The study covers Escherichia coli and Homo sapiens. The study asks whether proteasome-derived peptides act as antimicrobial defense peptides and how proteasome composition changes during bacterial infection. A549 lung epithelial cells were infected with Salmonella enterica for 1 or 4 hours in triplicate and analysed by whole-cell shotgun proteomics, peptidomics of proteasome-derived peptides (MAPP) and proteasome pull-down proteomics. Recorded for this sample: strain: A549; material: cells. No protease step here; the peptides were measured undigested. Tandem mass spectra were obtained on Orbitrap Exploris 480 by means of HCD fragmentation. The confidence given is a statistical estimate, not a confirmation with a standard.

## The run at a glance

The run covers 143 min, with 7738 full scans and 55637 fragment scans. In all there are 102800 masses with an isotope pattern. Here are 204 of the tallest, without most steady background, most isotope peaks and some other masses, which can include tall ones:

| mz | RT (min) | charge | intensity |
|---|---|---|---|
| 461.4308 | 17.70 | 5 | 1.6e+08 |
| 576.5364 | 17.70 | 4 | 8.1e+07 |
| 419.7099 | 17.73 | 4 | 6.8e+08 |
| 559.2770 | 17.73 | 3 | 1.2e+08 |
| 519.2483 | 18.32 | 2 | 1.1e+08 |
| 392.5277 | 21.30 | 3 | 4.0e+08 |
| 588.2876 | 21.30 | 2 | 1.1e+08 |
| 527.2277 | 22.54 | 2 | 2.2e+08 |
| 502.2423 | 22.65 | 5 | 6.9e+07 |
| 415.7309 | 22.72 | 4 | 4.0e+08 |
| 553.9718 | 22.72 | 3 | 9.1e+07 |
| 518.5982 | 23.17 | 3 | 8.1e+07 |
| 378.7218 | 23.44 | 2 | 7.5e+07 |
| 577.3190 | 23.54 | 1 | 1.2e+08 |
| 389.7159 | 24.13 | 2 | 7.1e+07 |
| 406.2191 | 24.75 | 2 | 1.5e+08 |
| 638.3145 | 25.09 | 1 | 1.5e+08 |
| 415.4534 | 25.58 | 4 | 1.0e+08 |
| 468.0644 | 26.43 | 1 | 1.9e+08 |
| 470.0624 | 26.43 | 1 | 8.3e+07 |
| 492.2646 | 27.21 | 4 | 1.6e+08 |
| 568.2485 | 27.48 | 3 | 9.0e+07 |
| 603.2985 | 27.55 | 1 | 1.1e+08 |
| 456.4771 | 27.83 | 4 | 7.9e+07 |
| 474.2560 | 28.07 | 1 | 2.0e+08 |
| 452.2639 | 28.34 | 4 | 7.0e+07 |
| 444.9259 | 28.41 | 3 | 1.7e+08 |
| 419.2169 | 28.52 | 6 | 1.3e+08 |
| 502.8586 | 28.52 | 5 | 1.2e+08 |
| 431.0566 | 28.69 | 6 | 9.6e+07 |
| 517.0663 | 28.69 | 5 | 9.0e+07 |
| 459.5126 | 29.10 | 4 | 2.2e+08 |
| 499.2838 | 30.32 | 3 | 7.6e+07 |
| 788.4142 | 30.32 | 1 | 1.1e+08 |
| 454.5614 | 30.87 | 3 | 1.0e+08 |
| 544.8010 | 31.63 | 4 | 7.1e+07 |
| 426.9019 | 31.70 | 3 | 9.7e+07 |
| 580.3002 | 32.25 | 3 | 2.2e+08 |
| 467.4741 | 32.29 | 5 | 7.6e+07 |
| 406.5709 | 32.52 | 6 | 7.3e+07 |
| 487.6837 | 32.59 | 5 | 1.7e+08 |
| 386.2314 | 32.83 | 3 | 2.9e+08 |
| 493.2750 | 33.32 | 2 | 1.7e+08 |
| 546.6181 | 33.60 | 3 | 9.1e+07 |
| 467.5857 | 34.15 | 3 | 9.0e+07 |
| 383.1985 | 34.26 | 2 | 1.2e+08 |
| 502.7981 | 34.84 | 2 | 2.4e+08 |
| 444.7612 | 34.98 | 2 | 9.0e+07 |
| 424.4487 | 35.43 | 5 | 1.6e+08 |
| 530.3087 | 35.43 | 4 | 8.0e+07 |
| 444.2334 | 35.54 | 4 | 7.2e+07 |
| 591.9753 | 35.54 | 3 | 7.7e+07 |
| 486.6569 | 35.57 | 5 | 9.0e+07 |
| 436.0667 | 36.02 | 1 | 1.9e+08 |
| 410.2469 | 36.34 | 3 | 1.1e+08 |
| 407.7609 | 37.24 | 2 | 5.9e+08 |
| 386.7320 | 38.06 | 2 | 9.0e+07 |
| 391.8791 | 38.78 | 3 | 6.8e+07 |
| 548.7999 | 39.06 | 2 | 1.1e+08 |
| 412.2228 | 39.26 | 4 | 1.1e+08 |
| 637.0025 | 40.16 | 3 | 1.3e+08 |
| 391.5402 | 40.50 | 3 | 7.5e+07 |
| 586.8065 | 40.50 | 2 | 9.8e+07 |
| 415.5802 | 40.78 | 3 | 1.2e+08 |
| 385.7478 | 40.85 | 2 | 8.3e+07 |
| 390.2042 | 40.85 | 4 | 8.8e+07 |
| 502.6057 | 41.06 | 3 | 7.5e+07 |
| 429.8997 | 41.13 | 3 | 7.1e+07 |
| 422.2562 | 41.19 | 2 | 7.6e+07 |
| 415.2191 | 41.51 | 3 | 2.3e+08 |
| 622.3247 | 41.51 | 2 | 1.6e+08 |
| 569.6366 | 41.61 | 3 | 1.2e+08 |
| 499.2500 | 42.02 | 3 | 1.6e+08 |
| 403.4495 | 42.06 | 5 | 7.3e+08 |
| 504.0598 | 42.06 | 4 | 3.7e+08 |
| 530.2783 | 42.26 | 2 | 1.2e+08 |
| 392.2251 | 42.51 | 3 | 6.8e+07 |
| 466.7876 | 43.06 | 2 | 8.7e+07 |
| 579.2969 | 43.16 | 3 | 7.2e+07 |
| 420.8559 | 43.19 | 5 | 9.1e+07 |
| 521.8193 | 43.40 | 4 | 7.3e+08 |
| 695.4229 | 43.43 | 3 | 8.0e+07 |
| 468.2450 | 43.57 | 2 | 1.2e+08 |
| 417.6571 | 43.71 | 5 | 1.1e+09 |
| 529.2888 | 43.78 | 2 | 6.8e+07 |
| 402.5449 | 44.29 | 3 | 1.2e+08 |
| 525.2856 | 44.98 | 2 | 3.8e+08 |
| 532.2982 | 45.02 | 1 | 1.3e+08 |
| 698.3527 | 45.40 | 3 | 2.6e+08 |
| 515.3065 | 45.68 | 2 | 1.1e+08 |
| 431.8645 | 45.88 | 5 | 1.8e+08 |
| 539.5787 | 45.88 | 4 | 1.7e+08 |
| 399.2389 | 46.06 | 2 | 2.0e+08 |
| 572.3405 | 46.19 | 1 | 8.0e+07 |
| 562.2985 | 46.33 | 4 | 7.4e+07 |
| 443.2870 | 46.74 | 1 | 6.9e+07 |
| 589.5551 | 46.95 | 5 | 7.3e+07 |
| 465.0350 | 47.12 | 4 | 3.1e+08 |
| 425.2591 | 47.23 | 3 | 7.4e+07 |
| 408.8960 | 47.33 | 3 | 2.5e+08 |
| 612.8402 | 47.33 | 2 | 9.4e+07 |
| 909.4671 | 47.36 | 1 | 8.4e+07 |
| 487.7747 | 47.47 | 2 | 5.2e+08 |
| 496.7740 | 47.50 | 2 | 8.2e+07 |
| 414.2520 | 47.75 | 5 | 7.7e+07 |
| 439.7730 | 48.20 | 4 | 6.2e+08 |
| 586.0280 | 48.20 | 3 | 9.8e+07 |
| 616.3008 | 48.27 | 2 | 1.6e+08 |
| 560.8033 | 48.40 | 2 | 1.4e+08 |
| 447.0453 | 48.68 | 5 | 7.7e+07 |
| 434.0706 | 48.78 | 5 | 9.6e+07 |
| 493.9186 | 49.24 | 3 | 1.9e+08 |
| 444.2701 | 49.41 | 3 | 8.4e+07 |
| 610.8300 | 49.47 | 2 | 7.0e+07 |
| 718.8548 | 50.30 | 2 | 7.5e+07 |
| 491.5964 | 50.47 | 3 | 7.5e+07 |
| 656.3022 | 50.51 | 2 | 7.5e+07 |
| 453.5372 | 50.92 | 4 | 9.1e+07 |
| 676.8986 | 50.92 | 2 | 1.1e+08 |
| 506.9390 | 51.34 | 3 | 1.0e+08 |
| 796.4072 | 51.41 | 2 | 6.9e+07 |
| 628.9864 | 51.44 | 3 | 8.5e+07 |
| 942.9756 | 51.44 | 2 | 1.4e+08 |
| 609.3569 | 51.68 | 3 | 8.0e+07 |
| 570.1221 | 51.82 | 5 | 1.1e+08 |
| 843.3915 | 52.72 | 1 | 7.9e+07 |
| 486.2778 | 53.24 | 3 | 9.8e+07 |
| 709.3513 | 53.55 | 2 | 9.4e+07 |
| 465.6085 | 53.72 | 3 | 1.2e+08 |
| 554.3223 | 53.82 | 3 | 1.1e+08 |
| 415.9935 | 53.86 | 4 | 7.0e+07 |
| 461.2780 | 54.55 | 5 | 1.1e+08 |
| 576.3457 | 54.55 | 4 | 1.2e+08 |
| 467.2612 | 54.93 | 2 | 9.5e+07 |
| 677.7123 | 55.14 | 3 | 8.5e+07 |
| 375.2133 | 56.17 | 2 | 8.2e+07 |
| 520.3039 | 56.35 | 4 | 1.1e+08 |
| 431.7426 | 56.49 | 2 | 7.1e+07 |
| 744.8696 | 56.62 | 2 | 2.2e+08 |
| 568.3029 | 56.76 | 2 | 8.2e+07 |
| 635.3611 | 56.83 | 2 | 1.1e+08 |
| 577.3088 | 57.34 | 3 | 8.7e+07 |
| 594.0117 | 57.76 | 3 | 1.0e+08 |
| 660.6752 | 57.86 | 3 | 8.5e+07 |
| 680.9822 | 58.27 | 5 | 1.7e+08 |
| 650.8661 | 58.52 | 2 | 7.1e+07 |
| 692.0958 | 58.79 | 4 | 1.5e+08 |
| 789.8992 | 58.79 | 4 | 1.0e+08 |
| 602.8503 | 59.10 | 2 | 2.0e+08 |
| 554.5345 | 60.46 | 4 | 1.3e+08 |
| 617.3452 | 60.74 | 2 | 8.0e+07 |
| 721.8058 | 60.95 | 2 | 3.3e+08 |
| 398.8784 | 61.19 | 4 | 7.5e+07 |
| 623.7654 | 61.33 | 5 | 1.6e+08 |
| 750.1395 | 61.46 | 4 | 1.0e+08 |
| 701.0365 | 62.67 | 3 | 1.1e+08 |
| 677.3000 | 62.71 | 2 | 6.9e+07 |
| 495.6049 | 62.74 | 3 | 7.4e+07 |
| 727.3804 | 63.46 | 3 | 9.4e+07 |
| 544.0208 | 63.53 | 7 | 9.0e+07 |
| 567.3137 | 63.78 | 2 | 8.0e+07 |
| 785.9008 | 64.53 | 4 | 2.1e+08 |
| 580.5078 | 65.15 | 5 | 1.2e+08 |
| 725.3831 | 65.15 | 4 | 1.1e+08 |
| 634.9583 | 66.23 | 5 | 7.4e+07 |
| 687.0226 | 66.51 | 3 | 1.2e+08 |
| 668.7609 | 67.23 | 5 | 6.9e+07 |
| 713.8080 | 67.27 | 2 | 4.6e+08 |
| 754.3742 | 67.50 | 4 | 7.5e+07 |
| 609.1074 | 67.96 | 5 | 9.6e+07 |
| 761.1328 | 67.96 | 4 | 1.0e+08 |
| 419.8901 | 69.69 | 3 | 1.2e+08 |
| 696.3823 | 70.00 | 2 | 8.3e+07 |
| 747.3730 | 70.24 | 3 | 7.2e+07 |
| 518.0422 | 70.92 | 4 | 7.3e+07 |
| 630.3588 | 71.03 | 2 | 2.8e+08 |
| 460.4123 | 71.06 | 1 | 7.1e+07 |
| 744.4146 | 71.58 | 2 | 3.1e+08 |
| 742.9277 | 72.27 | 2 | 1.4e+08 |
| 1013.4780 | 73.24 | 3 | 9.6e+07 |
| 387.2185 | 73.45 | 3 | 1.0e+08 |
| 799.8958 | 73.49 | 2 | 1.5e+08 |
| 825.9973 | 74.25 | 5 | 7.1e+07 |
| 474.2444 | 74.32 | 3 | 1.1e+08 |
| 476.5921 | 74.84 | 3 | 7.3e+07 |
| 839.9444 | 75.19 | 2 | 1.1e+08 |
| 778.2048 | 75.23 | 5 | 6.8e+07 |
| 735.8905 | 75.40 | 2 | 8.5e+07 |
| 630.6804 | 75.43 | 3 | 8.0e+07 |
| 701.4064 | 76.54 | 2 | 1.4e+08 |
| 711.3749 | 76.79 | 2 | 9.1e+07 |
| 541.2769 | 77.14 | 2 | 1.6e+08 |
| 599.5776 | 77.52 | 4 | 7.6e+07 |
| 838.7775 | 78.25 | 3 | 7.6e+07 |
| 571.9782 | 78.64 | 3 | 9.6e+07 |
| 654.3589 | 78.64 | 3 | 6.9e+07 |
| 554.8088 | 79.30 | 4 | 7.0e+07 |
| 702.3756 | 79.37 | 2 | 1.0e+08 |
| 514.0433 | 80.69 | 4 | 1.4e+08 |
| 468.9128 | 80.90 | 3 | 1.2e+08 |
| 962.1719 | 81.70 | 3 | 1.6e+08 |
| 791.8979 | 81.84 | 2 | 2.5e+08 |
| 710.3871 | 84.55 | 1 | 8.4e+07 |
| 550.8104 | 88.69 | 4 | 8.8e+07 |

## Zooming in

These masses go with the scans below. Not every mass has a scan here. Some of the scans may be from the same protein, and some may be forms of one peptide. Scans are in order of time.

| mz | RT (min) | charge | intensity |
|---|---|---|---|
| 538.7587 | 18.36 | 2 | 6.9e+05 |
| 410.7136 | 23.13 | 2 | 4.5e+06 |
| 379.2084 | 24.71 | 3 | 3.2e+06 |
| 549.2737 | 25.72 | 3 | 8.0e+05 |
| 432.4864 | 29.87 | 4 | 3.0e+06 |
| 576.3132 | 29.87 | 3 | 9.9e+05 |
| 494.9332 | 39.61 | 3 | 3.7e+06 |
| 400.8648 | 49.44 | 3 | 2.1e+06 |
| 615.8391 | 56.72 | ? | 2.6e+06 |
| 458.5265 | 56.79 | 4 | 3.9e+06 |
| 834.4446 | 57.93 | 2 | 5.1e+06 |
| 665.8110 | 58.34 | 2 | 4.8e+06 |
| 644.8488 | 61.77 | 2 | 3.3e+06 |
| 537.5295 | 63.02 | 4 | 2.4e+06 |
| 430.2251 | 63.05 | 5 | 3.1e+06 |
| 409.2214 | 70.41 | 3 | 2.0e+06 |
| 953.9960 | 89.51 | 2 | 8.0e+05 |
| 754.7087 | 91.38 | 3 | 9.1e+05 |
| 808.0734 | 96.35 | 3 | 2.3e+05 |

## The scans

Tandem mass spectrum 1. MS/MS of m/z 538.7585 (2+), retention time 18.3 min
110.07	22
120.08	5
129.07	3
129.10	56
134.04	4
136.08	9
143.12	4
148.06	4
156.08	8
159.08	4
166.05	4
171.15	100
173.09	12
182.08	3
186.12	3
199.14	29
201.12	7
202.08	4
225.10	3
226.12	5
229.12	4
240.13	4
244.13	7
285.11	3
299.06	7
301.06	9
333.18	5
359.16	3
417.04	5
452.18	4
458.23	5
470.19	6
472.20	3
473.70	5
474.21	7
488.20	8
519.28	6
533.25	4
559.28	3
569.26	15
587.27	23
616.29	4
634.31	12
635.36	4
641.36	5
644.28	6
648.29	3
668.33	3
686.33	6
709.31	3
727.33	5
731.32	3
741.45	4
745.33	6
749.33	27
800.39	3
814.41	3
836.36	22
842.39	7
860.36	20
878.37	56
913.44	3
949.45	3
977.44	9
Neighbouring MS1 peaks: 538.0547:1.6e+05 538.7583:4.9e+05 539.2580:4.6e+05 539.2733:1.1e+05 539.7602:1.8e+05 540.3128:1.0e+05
Top hit: VVEDDKVGTD
ID confidence: very strong, 99%
Peak identities: 134.04: y1, 159.08: internal GT, 171.15: a2, 199.14: b2, 201.12: internal VE-CO, 229.12: internal VE, 244.13: internal DK, 359.16: internal DDK, 458.23: internal DDKV, 488.20: internal EDDK, 519.28: y5, 616.29: y6-H2O, 634.31: y6, 686.33: b6, 731.32: y7-H2O, 749.33: y7, 860.36: y8-H2O, 878.37: y8, 977.44: y9

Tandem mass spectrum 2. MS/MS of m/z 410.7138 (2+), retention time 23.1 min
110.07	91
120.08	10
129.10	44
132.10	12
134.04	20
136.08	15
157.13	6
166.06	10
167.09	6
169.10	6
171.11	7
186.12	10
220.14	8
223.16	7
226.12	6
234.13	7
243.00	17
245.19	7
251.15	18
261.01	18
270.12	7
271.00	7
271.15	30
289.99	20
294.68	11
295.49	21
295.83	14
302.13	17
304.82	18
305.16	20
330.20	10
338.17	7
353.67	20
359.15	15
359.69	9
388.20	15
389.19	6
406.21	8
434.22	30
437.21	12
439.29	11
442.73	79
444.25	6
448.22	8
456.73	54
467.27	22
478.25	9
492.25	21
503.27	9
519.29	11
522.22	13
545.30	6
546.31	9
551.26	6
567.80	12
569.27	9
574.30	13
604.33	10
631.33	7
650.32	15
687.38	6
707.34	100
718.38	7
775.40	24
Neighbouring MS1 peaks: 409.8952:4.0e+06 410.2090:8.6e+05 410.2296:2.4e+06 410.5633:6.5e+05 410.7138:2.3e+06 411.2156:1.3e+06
Top hit: LGKYGPAD
ID confidence: very strong, 99%
Peak identities: 134.04: y1, 136.08: Imm-Y, 171.11: b2, 226.12: internal GPA, 302.13: y3, 359.15: y4, 519.29: b5, 522.22: y5, 650.32: y6, 687.38: b7, 707.34: y7
Likely co-fragmented peptide: RNPVHNGHALL, 3+, precursor 409.90. Ions: 132.10: y1, 245.19: y2, 271.15: b2, 467.27: b4, 604.33: b5, 718.38: b6, 775.40: b7

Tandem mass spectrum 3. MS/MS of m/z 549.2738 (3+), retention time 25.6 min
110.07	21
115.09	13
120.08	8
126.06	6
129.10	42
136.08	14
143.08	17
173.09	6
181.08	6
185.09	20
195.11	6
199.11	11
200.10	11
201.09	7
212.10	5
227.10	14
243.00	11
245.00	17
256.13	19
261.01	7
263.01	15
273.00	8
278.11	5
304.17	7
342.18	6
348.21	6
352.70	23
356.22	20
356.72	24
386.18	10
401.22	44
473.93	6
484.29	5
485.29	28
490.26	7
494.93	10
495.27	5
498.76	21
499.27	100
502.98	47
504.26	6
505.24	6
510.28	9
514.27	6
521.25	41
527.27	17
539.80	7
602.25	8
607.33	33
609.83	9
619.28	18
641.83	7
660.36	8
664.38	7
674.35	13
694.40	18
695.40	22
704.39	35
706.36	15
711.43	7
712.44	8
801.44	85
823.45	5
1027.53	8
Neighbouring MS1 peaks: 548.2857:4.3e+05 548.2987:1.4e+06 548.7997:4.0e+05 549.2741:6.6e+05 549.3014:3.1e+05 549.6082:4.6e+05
Top hit: AAAQYNPEPPPPRTH
ID confidence: very strong, 99%
Peak identities: 110.07: Imm-H, 115.09: a2, 136.08: Imm-Y, 143.08: b2, 304.17: y5 2+, 342.18: b4, 352.70: y6 2+, 401.22: y7 2+, 505.24: b5, 510.28: y4, 514.27: y9 2+, 602.25: b6-NH3, 607.33: y5, 619.28: b6, 704.39: y6, 801.44: y7, 1027.53: y9

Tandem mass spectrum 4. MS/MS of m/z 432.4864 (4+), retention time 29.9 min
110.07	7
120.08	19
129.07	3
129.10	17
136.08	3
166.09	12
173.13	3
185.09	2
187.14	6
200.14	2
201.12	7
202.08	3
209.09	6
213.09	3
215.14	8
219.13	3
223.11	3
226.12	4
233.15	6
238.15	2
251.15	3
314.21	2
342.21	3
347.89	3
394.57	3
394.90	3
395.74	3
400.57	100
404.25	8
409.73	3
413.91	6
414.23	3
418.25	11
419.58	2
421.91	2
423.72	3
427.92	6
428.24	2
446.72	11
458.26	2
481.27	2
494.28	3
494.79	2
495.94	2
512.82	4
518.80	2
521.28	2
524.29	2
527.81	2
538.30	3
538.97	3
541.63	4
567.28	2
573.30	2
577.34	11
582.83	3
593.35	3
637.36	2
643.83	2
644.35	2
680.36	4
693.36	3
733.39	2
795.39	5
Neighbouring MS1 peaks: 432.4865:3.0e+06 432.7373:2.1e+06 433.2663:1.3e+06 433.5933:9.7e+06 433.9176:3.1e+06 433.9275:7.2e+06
Top hit: NKVVTRHPDLKTDGF
ID confidence: very strong, 99%
Peak identities: 110.07: Imm-H, 120.08: Imm-F, 166.09: y1, 223.11: y2, 226.12: b2-NH3, 342.21: b3, 409.73: b7-NH3 2+, 418.25: b7 2+, 428.24: parent-NH3 4+, 446.72: y8 2+, 458.26: b8-NH3 2+, 494.28: internal VTRH, 521.28: b14 3+, 524.29: b9 2+, 538.30: y14 3+, 567.28: y5, 643.83: y11 2+, 680.36: y6, 693.36: y12 2+, 795.39: y7

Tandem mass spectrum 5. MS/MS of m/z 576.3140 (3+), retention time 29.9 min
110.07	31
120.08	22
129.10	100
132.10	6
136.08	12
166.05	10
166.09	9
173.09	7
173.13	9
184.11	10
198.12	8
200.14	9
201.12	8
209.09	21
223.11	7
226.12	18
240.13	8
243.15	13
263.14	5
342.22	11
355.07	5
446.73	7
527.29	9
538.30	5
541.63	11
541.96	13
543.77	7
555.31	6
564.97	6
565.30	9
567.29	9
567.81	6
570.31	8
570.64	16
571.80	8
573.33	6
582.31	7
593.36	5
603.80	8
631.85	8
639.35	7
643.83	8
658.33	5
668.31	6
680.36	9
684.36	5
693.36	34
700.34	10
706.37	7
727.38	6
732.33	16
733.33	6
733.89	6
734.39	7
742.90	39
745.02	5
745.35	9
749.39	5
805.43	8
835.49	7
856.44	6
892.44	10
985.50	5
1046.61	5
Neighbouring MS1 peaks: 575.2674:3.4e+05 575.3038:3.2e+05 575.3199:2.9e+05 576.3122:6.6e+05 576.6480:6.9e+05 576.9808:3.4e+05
Same neutral mass as scan 4, at another charge and at about the same time. Shared peaks include that scan's b3, y1, y2, y6, y8 2+, y11 2+, y12 2+ and y14 3+.
Top hit: NKVVTRHPDLKTDGF
ID confidence: very strong, 99%
Peak identities: 110.07: Imm-H, 120.08: Imm-F, 166.09: y1, 223.11: y2, 226.12: b2-NH3, 243.15: b2, 342.22: b3, 446.73: y8 2+, 538.30: y14 3+, 555.31: internal PDLKT, 570.31: parent-H2O 3+, 570.64: parent-NH3 3+, 643.83: y11 2+, 680.36: y6, 684.36: y12-H2O 2+, 693.36: y12 2+, 733.89: y13-H2O 2+, 734.39: y13-NH3 2+, 742.90: y13 2+, 835.49: b7, 892.44: y8

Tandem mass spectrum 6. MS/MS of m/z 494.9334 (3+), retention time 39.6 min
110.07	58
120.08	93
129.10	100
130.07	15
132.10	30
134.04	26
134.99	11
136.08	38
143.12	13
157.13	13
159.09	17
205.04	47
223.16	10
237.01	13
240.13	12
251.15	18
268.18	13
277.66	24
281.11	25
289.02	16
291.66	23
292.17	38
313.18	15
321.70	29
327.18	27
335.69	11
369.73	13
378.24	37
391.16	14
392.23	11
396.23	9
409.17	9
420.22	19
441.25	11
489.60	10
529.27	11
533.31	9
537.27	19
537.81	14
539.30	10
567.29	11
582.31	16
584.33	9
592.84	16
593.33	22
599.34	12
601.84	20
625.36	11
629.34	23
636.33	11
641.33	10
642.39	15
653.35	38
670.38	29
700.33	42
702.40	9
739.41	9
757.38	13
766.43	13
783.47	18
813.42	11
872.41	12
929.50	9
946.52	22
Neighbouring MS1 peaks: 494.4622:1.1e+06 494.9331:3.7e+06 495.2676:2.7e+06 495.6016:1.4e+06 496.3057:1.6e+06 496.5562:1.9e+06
Top hit: KRWQAIYKQFD
ID confidence: very strong, 99%
Peak identities: 120.08: Imm-F, 134.04: y1, 136.08: Imm-Y, 159.09: Imm-W, 268.18: b2-NH3, 281.11: y2, 291.66: b4-NH3 2+, 292.17: internal YK, 327.18: b5-NH3 2+, 335.69: b5 2+, 391.16: y3-H2O, 392.23: b6 2+, 409.17: y3, 420.22: internal YKQ, 533.31: internal IYKQ, 537.27: y4, 537.81: b8 2+, 567.29: internal YKQF, 582.31: b4-NH3, 592.84: b9-H2O 2+, 593.33: b9-NH3 2+, 599.34: b4, 601.84: b9 2+, 653.35: b5-NH3, 670.38: b5, 700.33: y5, 766.43: b6-NH3, 813.42: y6, 929.50: b7-NH3, 946.52: b7

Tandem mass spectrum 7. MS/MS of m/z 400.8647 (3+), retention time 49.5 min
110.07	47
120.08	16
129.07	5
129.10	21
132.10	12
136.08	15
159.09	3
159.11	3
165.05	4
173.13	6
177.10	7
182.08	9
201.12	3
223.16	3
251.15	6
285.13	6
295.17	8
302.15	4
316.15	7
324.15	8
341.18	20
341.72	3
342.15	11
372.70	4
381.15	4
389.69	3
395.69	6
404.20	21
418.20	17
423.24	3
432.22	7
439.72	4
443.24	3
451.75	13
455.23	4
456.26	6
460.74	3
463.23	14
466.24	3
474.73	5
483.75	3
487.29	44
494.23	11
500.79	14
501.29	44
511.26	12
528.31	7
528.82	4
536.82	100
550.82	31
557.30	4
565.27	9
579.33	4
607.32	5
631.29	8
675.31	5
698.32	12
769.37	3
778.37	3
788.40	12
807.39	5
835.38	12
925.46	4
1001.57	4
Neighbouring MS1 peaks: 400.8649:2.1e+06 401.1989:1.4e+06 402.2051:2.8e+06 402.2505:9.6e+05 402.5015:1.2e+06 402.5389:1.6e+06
Top hit: AGFHLNEHLY
ID confidence: very strong, 99%
Peak identities: 110.07: Imm-H, 120.08: Imm-F, 129.07: b2, 136.08: Imm-Y, 182.08: y1, 295.17: y2, 342.15: internal GFH, 381.15: internal NEH, 432.22: y3, 463.23: y7 2+, 494.23: internal HLNE, 565.27: y9 2+, 675.31: y5, 769.37: b7, 788.40: y6, 925.46: y7

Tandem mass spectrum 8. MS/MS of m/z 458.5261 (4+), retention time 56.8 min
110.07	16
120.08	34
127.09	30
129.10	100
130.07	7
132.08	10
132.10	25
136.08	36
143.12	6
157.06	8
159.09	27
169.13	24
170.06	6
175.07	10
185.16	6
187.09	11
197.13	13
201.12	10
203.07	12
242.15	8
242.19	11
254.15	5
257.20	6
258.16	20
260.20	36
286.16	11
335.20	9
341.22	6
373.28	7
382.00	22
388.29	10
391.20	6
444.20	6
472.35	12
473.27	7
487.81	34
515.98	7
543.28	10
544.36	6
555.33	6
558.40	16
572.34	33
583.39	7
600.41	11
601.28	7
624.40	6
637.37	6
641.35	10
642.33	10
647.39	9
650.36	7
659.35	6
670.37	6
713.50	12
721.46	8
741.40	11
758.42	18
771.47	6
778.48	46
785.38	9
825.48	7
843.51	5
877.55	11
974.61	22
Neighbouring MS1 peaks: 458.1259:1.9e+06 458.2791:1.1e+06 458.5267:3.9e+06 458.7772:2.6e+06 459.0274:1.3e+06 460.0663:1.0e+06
Top hit: VWGSSKLVPVGYGIKKL
ID confidence: very strong, 99%
Peak identities: 132.10: y1, 136.08: Imm-Y, 159.09: Imm-W, 242.19: y2-H2O, 254.15: internal PVG, 258.16: a2, 260.20: y2, 286.16: b2, 388.29: y3, 391.20: internal GYGI, 487.81: y9 2+, 515.98: y15 3+, 558.40: y5, 721.46: y6, 741.40: b7-NH3, 758.42: b7, 778.48: y7, 877.55: y8, 974.61: y9

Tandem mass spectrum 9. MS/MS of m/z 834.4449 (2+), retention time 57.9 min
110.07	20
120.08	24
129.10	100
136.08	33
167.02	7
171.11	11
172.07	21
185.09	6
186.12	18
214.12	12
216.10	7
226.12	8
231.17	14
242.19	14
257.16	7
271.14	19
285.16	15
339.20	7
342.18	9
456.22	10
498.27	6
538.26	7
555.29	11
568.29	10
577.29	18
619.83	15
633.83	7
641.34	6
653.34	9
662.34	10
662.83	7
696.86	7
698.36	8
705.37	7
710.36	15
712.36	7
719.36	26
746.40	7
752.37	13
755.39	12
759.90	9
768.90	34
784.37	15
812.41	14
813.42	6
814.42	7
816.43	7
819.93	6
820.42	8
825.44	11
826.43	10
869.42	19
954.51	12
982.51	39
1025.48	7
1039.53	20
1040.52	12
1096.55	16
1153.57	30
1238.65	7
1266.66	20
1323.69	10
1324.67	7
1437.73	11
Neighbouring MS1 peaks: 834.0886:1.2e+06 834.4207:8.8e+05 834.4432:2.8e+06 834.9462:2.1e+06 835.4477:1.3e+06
Top hit: LKGGGGGGGGGGGLGGGLGNVL
ID confidence: very strong, 98%
Peak identities: 171.11: internal GL, 172.07: internal GN, 186.12: internal KG, 214.12: internal NV, 231.17: y2, 242.19: b2, 271.14: internal GNV, 285.16: internal LGN, 339.20: b4-NH3, 342.18: internal GLGN, 568.29: b17-H2O 2+, 577.29: b17 2+, 633.83: b18 2+, 641.34: b9, 653.34: b19-H2O 2+, 662.34: b19 2+, 698.36: b10, 710.36: b20-H2O 2+, 719.36: b20 2+, 755.39: b11, 759.90: b21-H2O 2+, 768.90: b21 2+, 812.41: b12, 825.44: parent-H2O 2+, 869.42: b13, 954.51: a14, 982.51: b14, 1039.53: b15, 1096.55: b16, 1153.57: b17, 1266.66: b18, 1323.69: b19, 1437.73: b20

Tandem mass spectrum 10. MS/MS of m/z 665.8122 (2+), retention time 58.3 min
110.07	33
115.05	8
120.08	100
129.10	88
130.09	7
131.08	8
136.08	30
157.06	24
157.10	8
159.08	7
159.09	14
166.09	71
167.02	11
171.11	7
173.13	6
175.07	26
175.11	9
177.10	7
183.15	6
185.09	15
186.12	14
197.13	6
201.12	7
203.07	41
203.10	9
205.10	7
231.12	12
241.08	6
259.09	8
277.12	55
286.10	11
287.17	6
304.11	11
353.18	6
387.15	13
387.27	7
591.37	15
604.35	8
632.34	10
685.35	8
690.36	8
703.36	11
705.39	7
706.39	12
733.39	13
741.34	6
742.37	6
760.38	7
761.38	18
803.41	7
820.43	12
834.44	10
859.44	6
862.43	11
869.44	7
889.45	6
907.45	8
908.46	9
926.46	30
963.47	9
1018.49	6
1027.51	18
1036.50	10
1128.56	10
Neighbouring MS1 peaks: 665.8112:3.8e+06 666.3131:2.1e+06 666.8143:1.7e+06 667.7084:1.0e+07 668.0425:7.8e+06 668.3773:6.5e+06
Top hit: SDTTGKLGFEEF
ID confidence: very strong, 99%
Peak identities: 120.08: Imm-F, 131.08: internal TG-CO, 159.08: internal TG, 166.09: y1, 171.11: internal LG, 175.07: a2, 175.11: internal TT-CO, 177.10: internal GF-CO, 185.09: internal TT-H2O, 186.12: internal GK, 203.07: b2, 203.10: internal TT, 205.10: internal GF, 241.08: internal EE-H2O, 259.09: internal EE, 277.12: y2-H2O, 286.10: b3-H2O, 287.17: internal TGK, 304.11: b3, 387.15: b4-H2O, 685.35: b7-H2O, 703.36: b7, 741.34: y6, 742.37: b8-H2O, 760.38: b8, 869.44: y7, 889.45: b9-H2O, 907.45: b9, 908.46: y8-H2O, 926.46: y8, 1018.49: b10-H2O, 1027.51: y9, 1036.50: b10, 1128.56: y10

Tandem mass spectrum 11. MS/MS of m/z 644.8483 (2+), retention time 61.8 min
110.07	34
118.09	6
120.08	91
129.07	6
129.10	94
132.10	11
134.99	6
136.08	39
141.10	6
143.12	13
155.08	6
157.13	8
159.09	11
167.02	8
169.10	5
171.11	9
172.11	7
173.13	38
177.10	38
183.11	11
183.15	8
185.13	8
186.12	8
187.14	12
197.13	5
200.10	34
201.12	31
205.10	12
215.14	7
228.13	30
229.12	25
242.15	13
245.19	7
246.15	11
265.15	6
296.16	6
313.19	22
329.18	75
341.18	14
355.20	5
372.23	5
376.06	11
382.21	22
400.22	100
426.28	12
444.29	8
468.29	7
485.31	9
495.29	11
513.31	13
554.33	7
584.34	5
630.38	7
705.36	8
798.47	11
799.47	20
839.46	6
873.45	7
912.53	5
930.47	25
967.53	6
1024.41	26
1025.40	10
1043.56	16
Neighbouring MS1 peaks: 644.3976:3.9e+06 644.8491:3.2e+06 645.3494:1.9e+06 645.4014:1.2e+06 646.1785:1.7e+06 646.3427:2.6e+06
Top hit: GFGDLKSPAGLQV
ID confidence: very strong, 99%
Peak identities: 118.09: y1, 120.08: Imm-F, 177.10: a2, 205.10: b2, 228.13: y2-H2O, 229.12: y2-NH3, 242.15: internal AGL, 246.15: y2, 313.19: internal KSP, 584.34: y6, 705.36: b7, 799.47: y8, 873.45: b9, 930.47: b10, 1043.56: b11

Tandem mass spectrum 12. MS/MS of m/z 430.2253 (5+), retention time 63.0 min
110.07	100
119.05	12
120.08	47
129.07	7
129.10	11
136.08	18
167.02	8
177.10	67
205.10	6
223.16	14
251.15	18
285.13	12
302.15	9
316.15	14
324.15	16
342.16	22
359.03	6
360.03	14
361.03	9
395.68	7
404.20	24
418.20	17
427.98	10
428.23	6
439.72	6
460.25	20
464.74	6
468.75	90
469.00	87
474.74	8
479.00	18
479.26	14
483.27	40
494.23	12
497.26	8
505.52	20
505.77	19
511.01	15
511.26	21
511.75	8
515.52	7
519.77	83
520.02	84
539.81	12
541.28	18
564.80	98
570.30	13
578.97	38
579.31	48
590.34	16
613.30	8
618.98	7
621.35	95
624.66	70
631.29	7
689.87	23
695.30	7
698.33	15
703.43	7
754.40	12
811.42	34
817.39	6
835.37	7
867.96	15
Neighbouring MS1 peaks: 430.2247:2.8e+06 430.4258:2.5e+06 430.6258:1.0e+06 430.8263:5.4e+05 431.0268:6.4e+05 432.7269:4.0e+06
Top hit: AGFHLNEHLYNMIIRRY
ID confidence: very strong, 99%
Peak identities: 110.07: Imm-H, 120.08: Imm-F, 129.07: b2, 136.08: Imm-Y, 177.10: internal GF-CO, 205.10: internal GF, 223.16: internal HL-CO, 251.15: internal HL, 285.13: internal FH, 342.16: internal GFH, 460.25: y10 3+, 483.27: y7 2+, 494.23: internal HLNE, 541.28: y12 3+, 564.80: y8 2+, 578.97: y13 3+, 579.31: y13 3+ 13C, 590.34: y4-NH3, 621.35: y9 2+, 624.66: y14 3+, 689.87: y10 2+, 703.43: y5-NH3, 754.40: y11 2+, 811.42: y12 2+, 867.96: y13 2+

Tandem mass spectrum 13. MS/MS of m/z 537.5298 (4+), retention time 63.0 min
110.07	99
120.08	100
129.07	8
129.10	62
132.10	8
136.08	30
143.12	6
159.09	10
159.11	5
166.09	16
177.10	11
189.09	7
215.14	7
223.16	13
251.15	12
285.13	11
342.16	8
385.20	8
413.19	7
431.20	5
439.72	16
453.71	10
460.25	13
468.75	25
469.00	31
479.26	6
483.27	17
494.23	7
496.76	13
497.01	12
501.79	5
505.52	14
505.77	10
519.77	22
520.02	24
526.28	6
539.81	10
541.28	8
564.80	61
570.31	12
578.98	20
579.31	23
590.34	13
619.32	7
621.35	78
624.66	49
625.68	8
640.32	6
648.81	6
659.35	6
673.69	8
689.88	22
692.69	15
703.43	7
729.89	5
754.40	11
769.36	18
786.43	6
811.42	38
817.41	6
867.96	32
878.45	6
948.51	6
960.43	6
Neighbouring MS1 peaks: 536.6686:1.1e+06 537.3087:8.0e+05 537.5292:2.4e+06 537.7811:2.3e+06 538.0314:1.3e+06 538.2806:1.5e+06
Same neutral mass as scan 12, in a different charge state and at about the same time. The peaks in common include scan 12's y10 2+, y10 3+, y11 2+, y12 2+, y12 3+, y13 2+, y13 3+ and y14 3+.
Top hit: AGFHLNEHLYNMIIRRY
ID confidence: very strong, 99%
Peak identities: 110.07: Imm-H, 120.08: Imm-F, 129.07: b2, 136.08: Imm-Y, 223.16: internal HL-CO, 251.15: internal HL, 285.13: internal FH, 342.16: internal GFH, 385.20: a4, 413.19: b4, 453.71: b8 2+, 460.25: y10 3+, 468.75: y14 4+, 469.00: y14 4+ 13C, 483.27: y7 2+, 494.23: internal HLNE, 505.52: y15 4+, 505.77: y15 4+ 13C, 519.77: y16 4+, 520.02: y16 4+ 13C, 526.28: b5, 541.28: y12 3+, 564.80: y8 2+, 578.98: y13 3+, 579.31: y13 3+ 13C, 590.34: y4-NH3, 621.35: y9 2+, 624.66: y14 3+, 640.32: b6, 648.81: b11 2+, 673.69: y15 3+, 689.88: y10 2+, 692.69: y16 3+, 703.43: y5-NH3, 754.40: y11 2+, 769.36: b7, 811.42: y12 2+, 867.96: y13 2+, 948.51: y7-NH3

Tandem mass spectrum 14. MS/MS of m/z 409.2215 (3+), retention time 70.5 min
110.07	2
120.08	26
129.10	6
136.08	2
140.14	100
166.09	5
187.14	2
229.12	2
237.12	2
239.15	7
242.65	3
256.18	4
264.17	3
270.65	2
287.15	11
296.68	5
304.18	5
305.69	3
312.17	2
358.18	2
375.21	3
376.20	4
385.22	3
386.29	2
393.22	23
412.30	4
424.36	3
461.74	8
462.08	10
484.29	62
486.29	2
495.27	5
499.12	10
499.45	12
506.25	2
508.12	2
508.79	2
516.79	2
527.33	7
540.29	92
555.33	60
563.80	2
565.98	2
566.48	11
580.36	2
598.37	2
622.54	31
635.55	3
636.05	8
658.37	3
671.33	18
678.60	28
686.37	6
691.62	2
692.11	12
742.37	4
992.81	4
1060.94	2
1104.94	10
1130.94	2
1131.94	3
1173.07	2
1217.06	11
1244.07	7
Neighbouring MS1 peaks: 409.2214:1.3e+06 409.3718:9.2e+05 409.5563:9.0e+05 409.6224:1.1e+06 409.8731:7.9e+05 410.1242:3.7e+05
Top hit: VRLDAMFRAF
ID confidence: very strong, 99%
Peak identities: 120.08: b2-NH3 2+, 166.09: y1, 229.12: internal LD, 237.12: y2, 239.15: b2-NH3, 242.65: b4 2+, 256.18: b2, 270.65: y4 2+, 304.18: internal FR, 375.21: y3-H2O, 376.20: y3-NH3, 385.22: internal RLD, 393.22: y3, 484.29: b4, 495.27: b8 2+, 527.33: a5, 540.29: y4, 555.33: b5, 563.80: y9 2+, 658.37: a6, 671.33: y5, 686.37: b6, 742.37: y6

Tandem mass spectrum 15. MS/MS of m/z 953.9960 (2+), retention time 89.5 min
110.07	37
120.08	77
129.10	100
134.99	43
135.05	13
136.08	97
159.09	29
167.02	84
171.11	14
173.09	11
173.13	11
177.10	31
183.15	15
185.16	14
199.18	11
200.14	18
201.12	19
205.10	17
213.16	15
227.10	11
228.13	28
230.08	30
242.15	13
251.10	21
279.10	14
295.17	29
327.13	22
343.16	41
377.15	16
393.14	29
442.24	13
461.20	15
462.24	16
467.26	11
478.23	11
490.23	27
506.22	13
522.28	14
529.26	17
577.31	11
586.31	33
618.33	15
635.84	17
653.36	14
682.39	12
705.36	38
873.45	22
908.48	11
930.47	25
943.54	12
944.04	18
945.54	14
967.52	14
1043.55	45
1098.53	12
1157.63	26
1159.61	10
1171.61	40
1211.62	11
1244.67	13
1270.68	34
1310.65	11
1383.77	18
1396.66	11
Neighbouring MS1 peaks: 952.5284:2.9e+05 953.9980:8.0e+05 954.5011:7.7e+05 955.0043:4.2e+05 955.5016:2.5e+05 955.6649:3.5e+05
Compared with scan 11, this peptide measures about 618.30 Da heavier. Shared peaks include that scan's b2, b7, b9, b10 and b11.
Top hit: GFGDLKSPAGLQVLNDYL
ID confidence: very strong, 99%
Peak identities: 120.08: Imm-F, 136.08: Imm-Y, 171.11: internal GL, 177.10: a2, 185.16: internal VL-CO, 200.14: internal QV-CO, 205.10: b2, 213.16: internal VL, 228.13: internal QV, 230.08: internal ND, 242.15: internal LQ, 251.10: internal DY-CO, 279.10: internal DY, 295.17: y2, 343.16: internal LND, 377.15: b4, 393.14: internal NDY, 462.24: a5, 467.26: internal PAGLQ, 490.23: b5, 506.22: y4-H2O, 522.28: b11 2+, 577.31: b12-H2O 2+, 586.31: b12 2+, 618.33: b6, 635.84: b13 2+, 705.36: b7, 873.45: b9, 930.47: b10, 1043.55: b11, 1171.61: b12, 1270.68: b13, 1383.77: b14

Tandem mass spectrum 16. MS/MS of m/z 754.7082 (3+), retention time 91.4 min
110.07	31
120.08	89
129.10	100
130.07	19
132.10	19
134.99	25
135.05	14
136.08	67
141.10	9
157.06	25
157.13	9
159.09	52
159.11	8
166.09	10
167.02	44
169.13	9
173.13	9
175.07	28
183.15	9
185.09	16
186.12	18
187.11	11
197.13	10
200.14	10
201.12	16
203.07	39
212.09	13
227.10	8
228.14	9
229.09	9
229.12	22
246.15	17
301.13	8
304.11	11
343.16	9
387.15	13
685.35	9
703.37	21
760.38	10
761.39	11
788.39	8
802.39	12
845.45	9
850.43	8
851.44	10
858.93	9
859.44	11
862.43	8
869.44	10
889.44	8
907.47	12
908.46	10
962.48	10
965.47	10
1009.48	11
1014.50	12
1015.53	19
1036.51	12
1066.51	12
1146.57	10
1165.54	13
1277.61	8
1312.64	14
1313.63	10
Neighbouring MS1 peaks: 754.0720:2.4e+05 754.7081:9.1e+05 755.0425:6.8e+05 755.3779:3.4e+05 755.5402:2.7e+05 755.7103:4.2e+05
Against scan 10, the neutral mass is about 931.49 Da heavier. The peaks in common include that scan's b2, b3, b7, b8 and b10.
Top hit: SDTTGKLGFEEFKYLWNNI
ID confidence: very strong, 99%
Peak identities: 120.08: Imm-F, 132.10: y1, 136.08: Imm-Y, 159.09: Imm-W, 175.07: a2, 186.12: internal GK, 203.07: b2, 228.14: y2-H2O, 229.09: internal NN, 229.12: y2-NH3, 246.15: y2, 301.13: internal WN, 304.11: b3, 343.16: y3-NH3, 387.15: b4-H2O, 685.35: b7-H2O, 703.37: b7, 760.38: b8, 802.39: b14 2+, 858.93: b15 2+, 889.44: b9-H2O, 907.47: b9, 1036.51: b10, 1165.54: b11

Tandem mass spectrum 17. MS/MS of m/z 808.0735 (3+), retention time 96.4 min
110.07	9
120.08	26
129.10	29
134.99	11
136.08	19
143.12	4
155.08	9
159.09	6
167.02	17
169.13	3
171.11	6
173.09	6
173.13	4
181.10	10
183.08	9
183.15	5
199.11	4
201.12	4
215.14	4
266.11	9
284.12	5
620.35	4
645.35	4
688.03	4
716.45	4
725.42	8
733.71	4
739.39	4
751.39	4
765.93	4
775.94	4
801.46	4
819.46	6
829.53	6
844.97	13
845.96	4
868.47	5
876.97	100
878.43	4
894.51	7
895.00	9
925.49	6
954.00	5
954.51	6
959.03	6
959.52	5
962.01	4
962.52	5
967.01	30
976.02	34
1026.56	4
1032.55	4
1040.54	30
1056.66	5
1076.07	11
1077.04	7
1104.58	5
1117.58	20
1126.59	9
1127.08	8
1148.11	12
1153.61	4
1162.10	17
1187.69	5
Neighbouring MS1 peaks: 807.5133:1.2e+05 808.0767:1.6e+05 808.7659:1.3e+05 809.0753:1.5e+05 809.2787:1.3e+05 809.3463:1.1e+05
Top hit: AGDDM(+15.99)EVSATELMNILNKVVTR
ID confidence: strong, 90%
Peak identities: 716.45: y6, 765.93: y13 2+, 801.46: y14 2+, 829.53: y7, 844.97: y15 2+, 894.51: y16 2+, 959.03: y17 2+, 1032.55: y18 2+, 1056.66: y9, 1187.69: y10

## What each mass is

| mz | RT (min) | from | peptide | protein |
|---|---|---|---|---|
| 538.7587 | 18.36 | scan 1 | VVEDDKVGTD | EEF1B2 (or a close relative) |
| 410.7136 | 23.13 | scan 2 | LGKYGPAD | EEF1B2 |
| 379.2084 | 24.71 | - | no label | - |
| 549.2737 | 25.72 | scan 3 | AAAQYNPEPPPPRTH | CAPNS1 |
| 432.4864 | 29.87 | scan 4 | NKVVTRHPDLKTDGF | CAPNS1 |
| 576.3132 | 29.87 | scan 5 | NKVVTRHPDLKTDGF | CAPNS1 |
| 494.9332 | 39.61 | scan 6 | KRWQAIYKQFD | CAPNS1 |
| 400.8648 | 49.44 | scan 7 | AGFHLNEHLY | CAPNS1 |
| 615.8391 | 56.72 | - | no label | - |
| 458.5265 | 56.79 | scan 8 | VWGSSKLVPVGYGIKKL | EEF1B2 |
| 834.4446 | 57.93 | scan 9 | LKGGGGGGGGGGGLGGGLGNVL | CAPNS1 |
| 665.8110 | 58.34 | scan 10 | SDTTGKLGFEEF | CAPNS1 (or a close relative) |
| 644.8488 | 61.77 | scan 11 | GFGDLKSPAGLQV | EEF1B2 |
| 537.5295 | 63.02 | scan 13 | AGFHLNEHLYNMIIRRY | CAPNS1 |
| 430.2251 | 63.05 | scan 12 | AGFHLNEHLYNMIIRRY | CAPNS1 |
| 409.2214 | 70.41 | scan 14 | VRLDAMFRAF | CAPNS1 (or a close relative) |
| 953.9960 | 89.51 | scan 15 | GFGDLKSPAGLQVLNDYL | EEF1B2 |
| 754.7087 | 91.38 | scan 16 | SDTTGKLGFEEFKYLWNNI | CAPNS1 (or a close relative) |
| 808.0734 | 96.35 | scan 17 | AGDDM(+15.99)EVSATELMNILNKVVTR | CAPNS1 |

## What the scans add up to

- Scans 1, 2, 8, 11 and 15: 5 peptides of Elongation factor 1-beta (EEF1B2, P24534). These scans cover residues 2-19, 76-83, 171-187 and 192-201 of its 225 residues. 1 of the peptides could also come from a close relative.
- Scans 3, 4, 5, 6, 7, 9, 10, 12, 13, 14, 16 and 17: 10 peptides of Calpain small subunit 1 (CAPNS1, P04632). These scans cover residues 8-29, 72-86, 109-139, 153-182, 201-217 and 234-243 of its 268 residues. 3 of the peptides could also come from a close relative.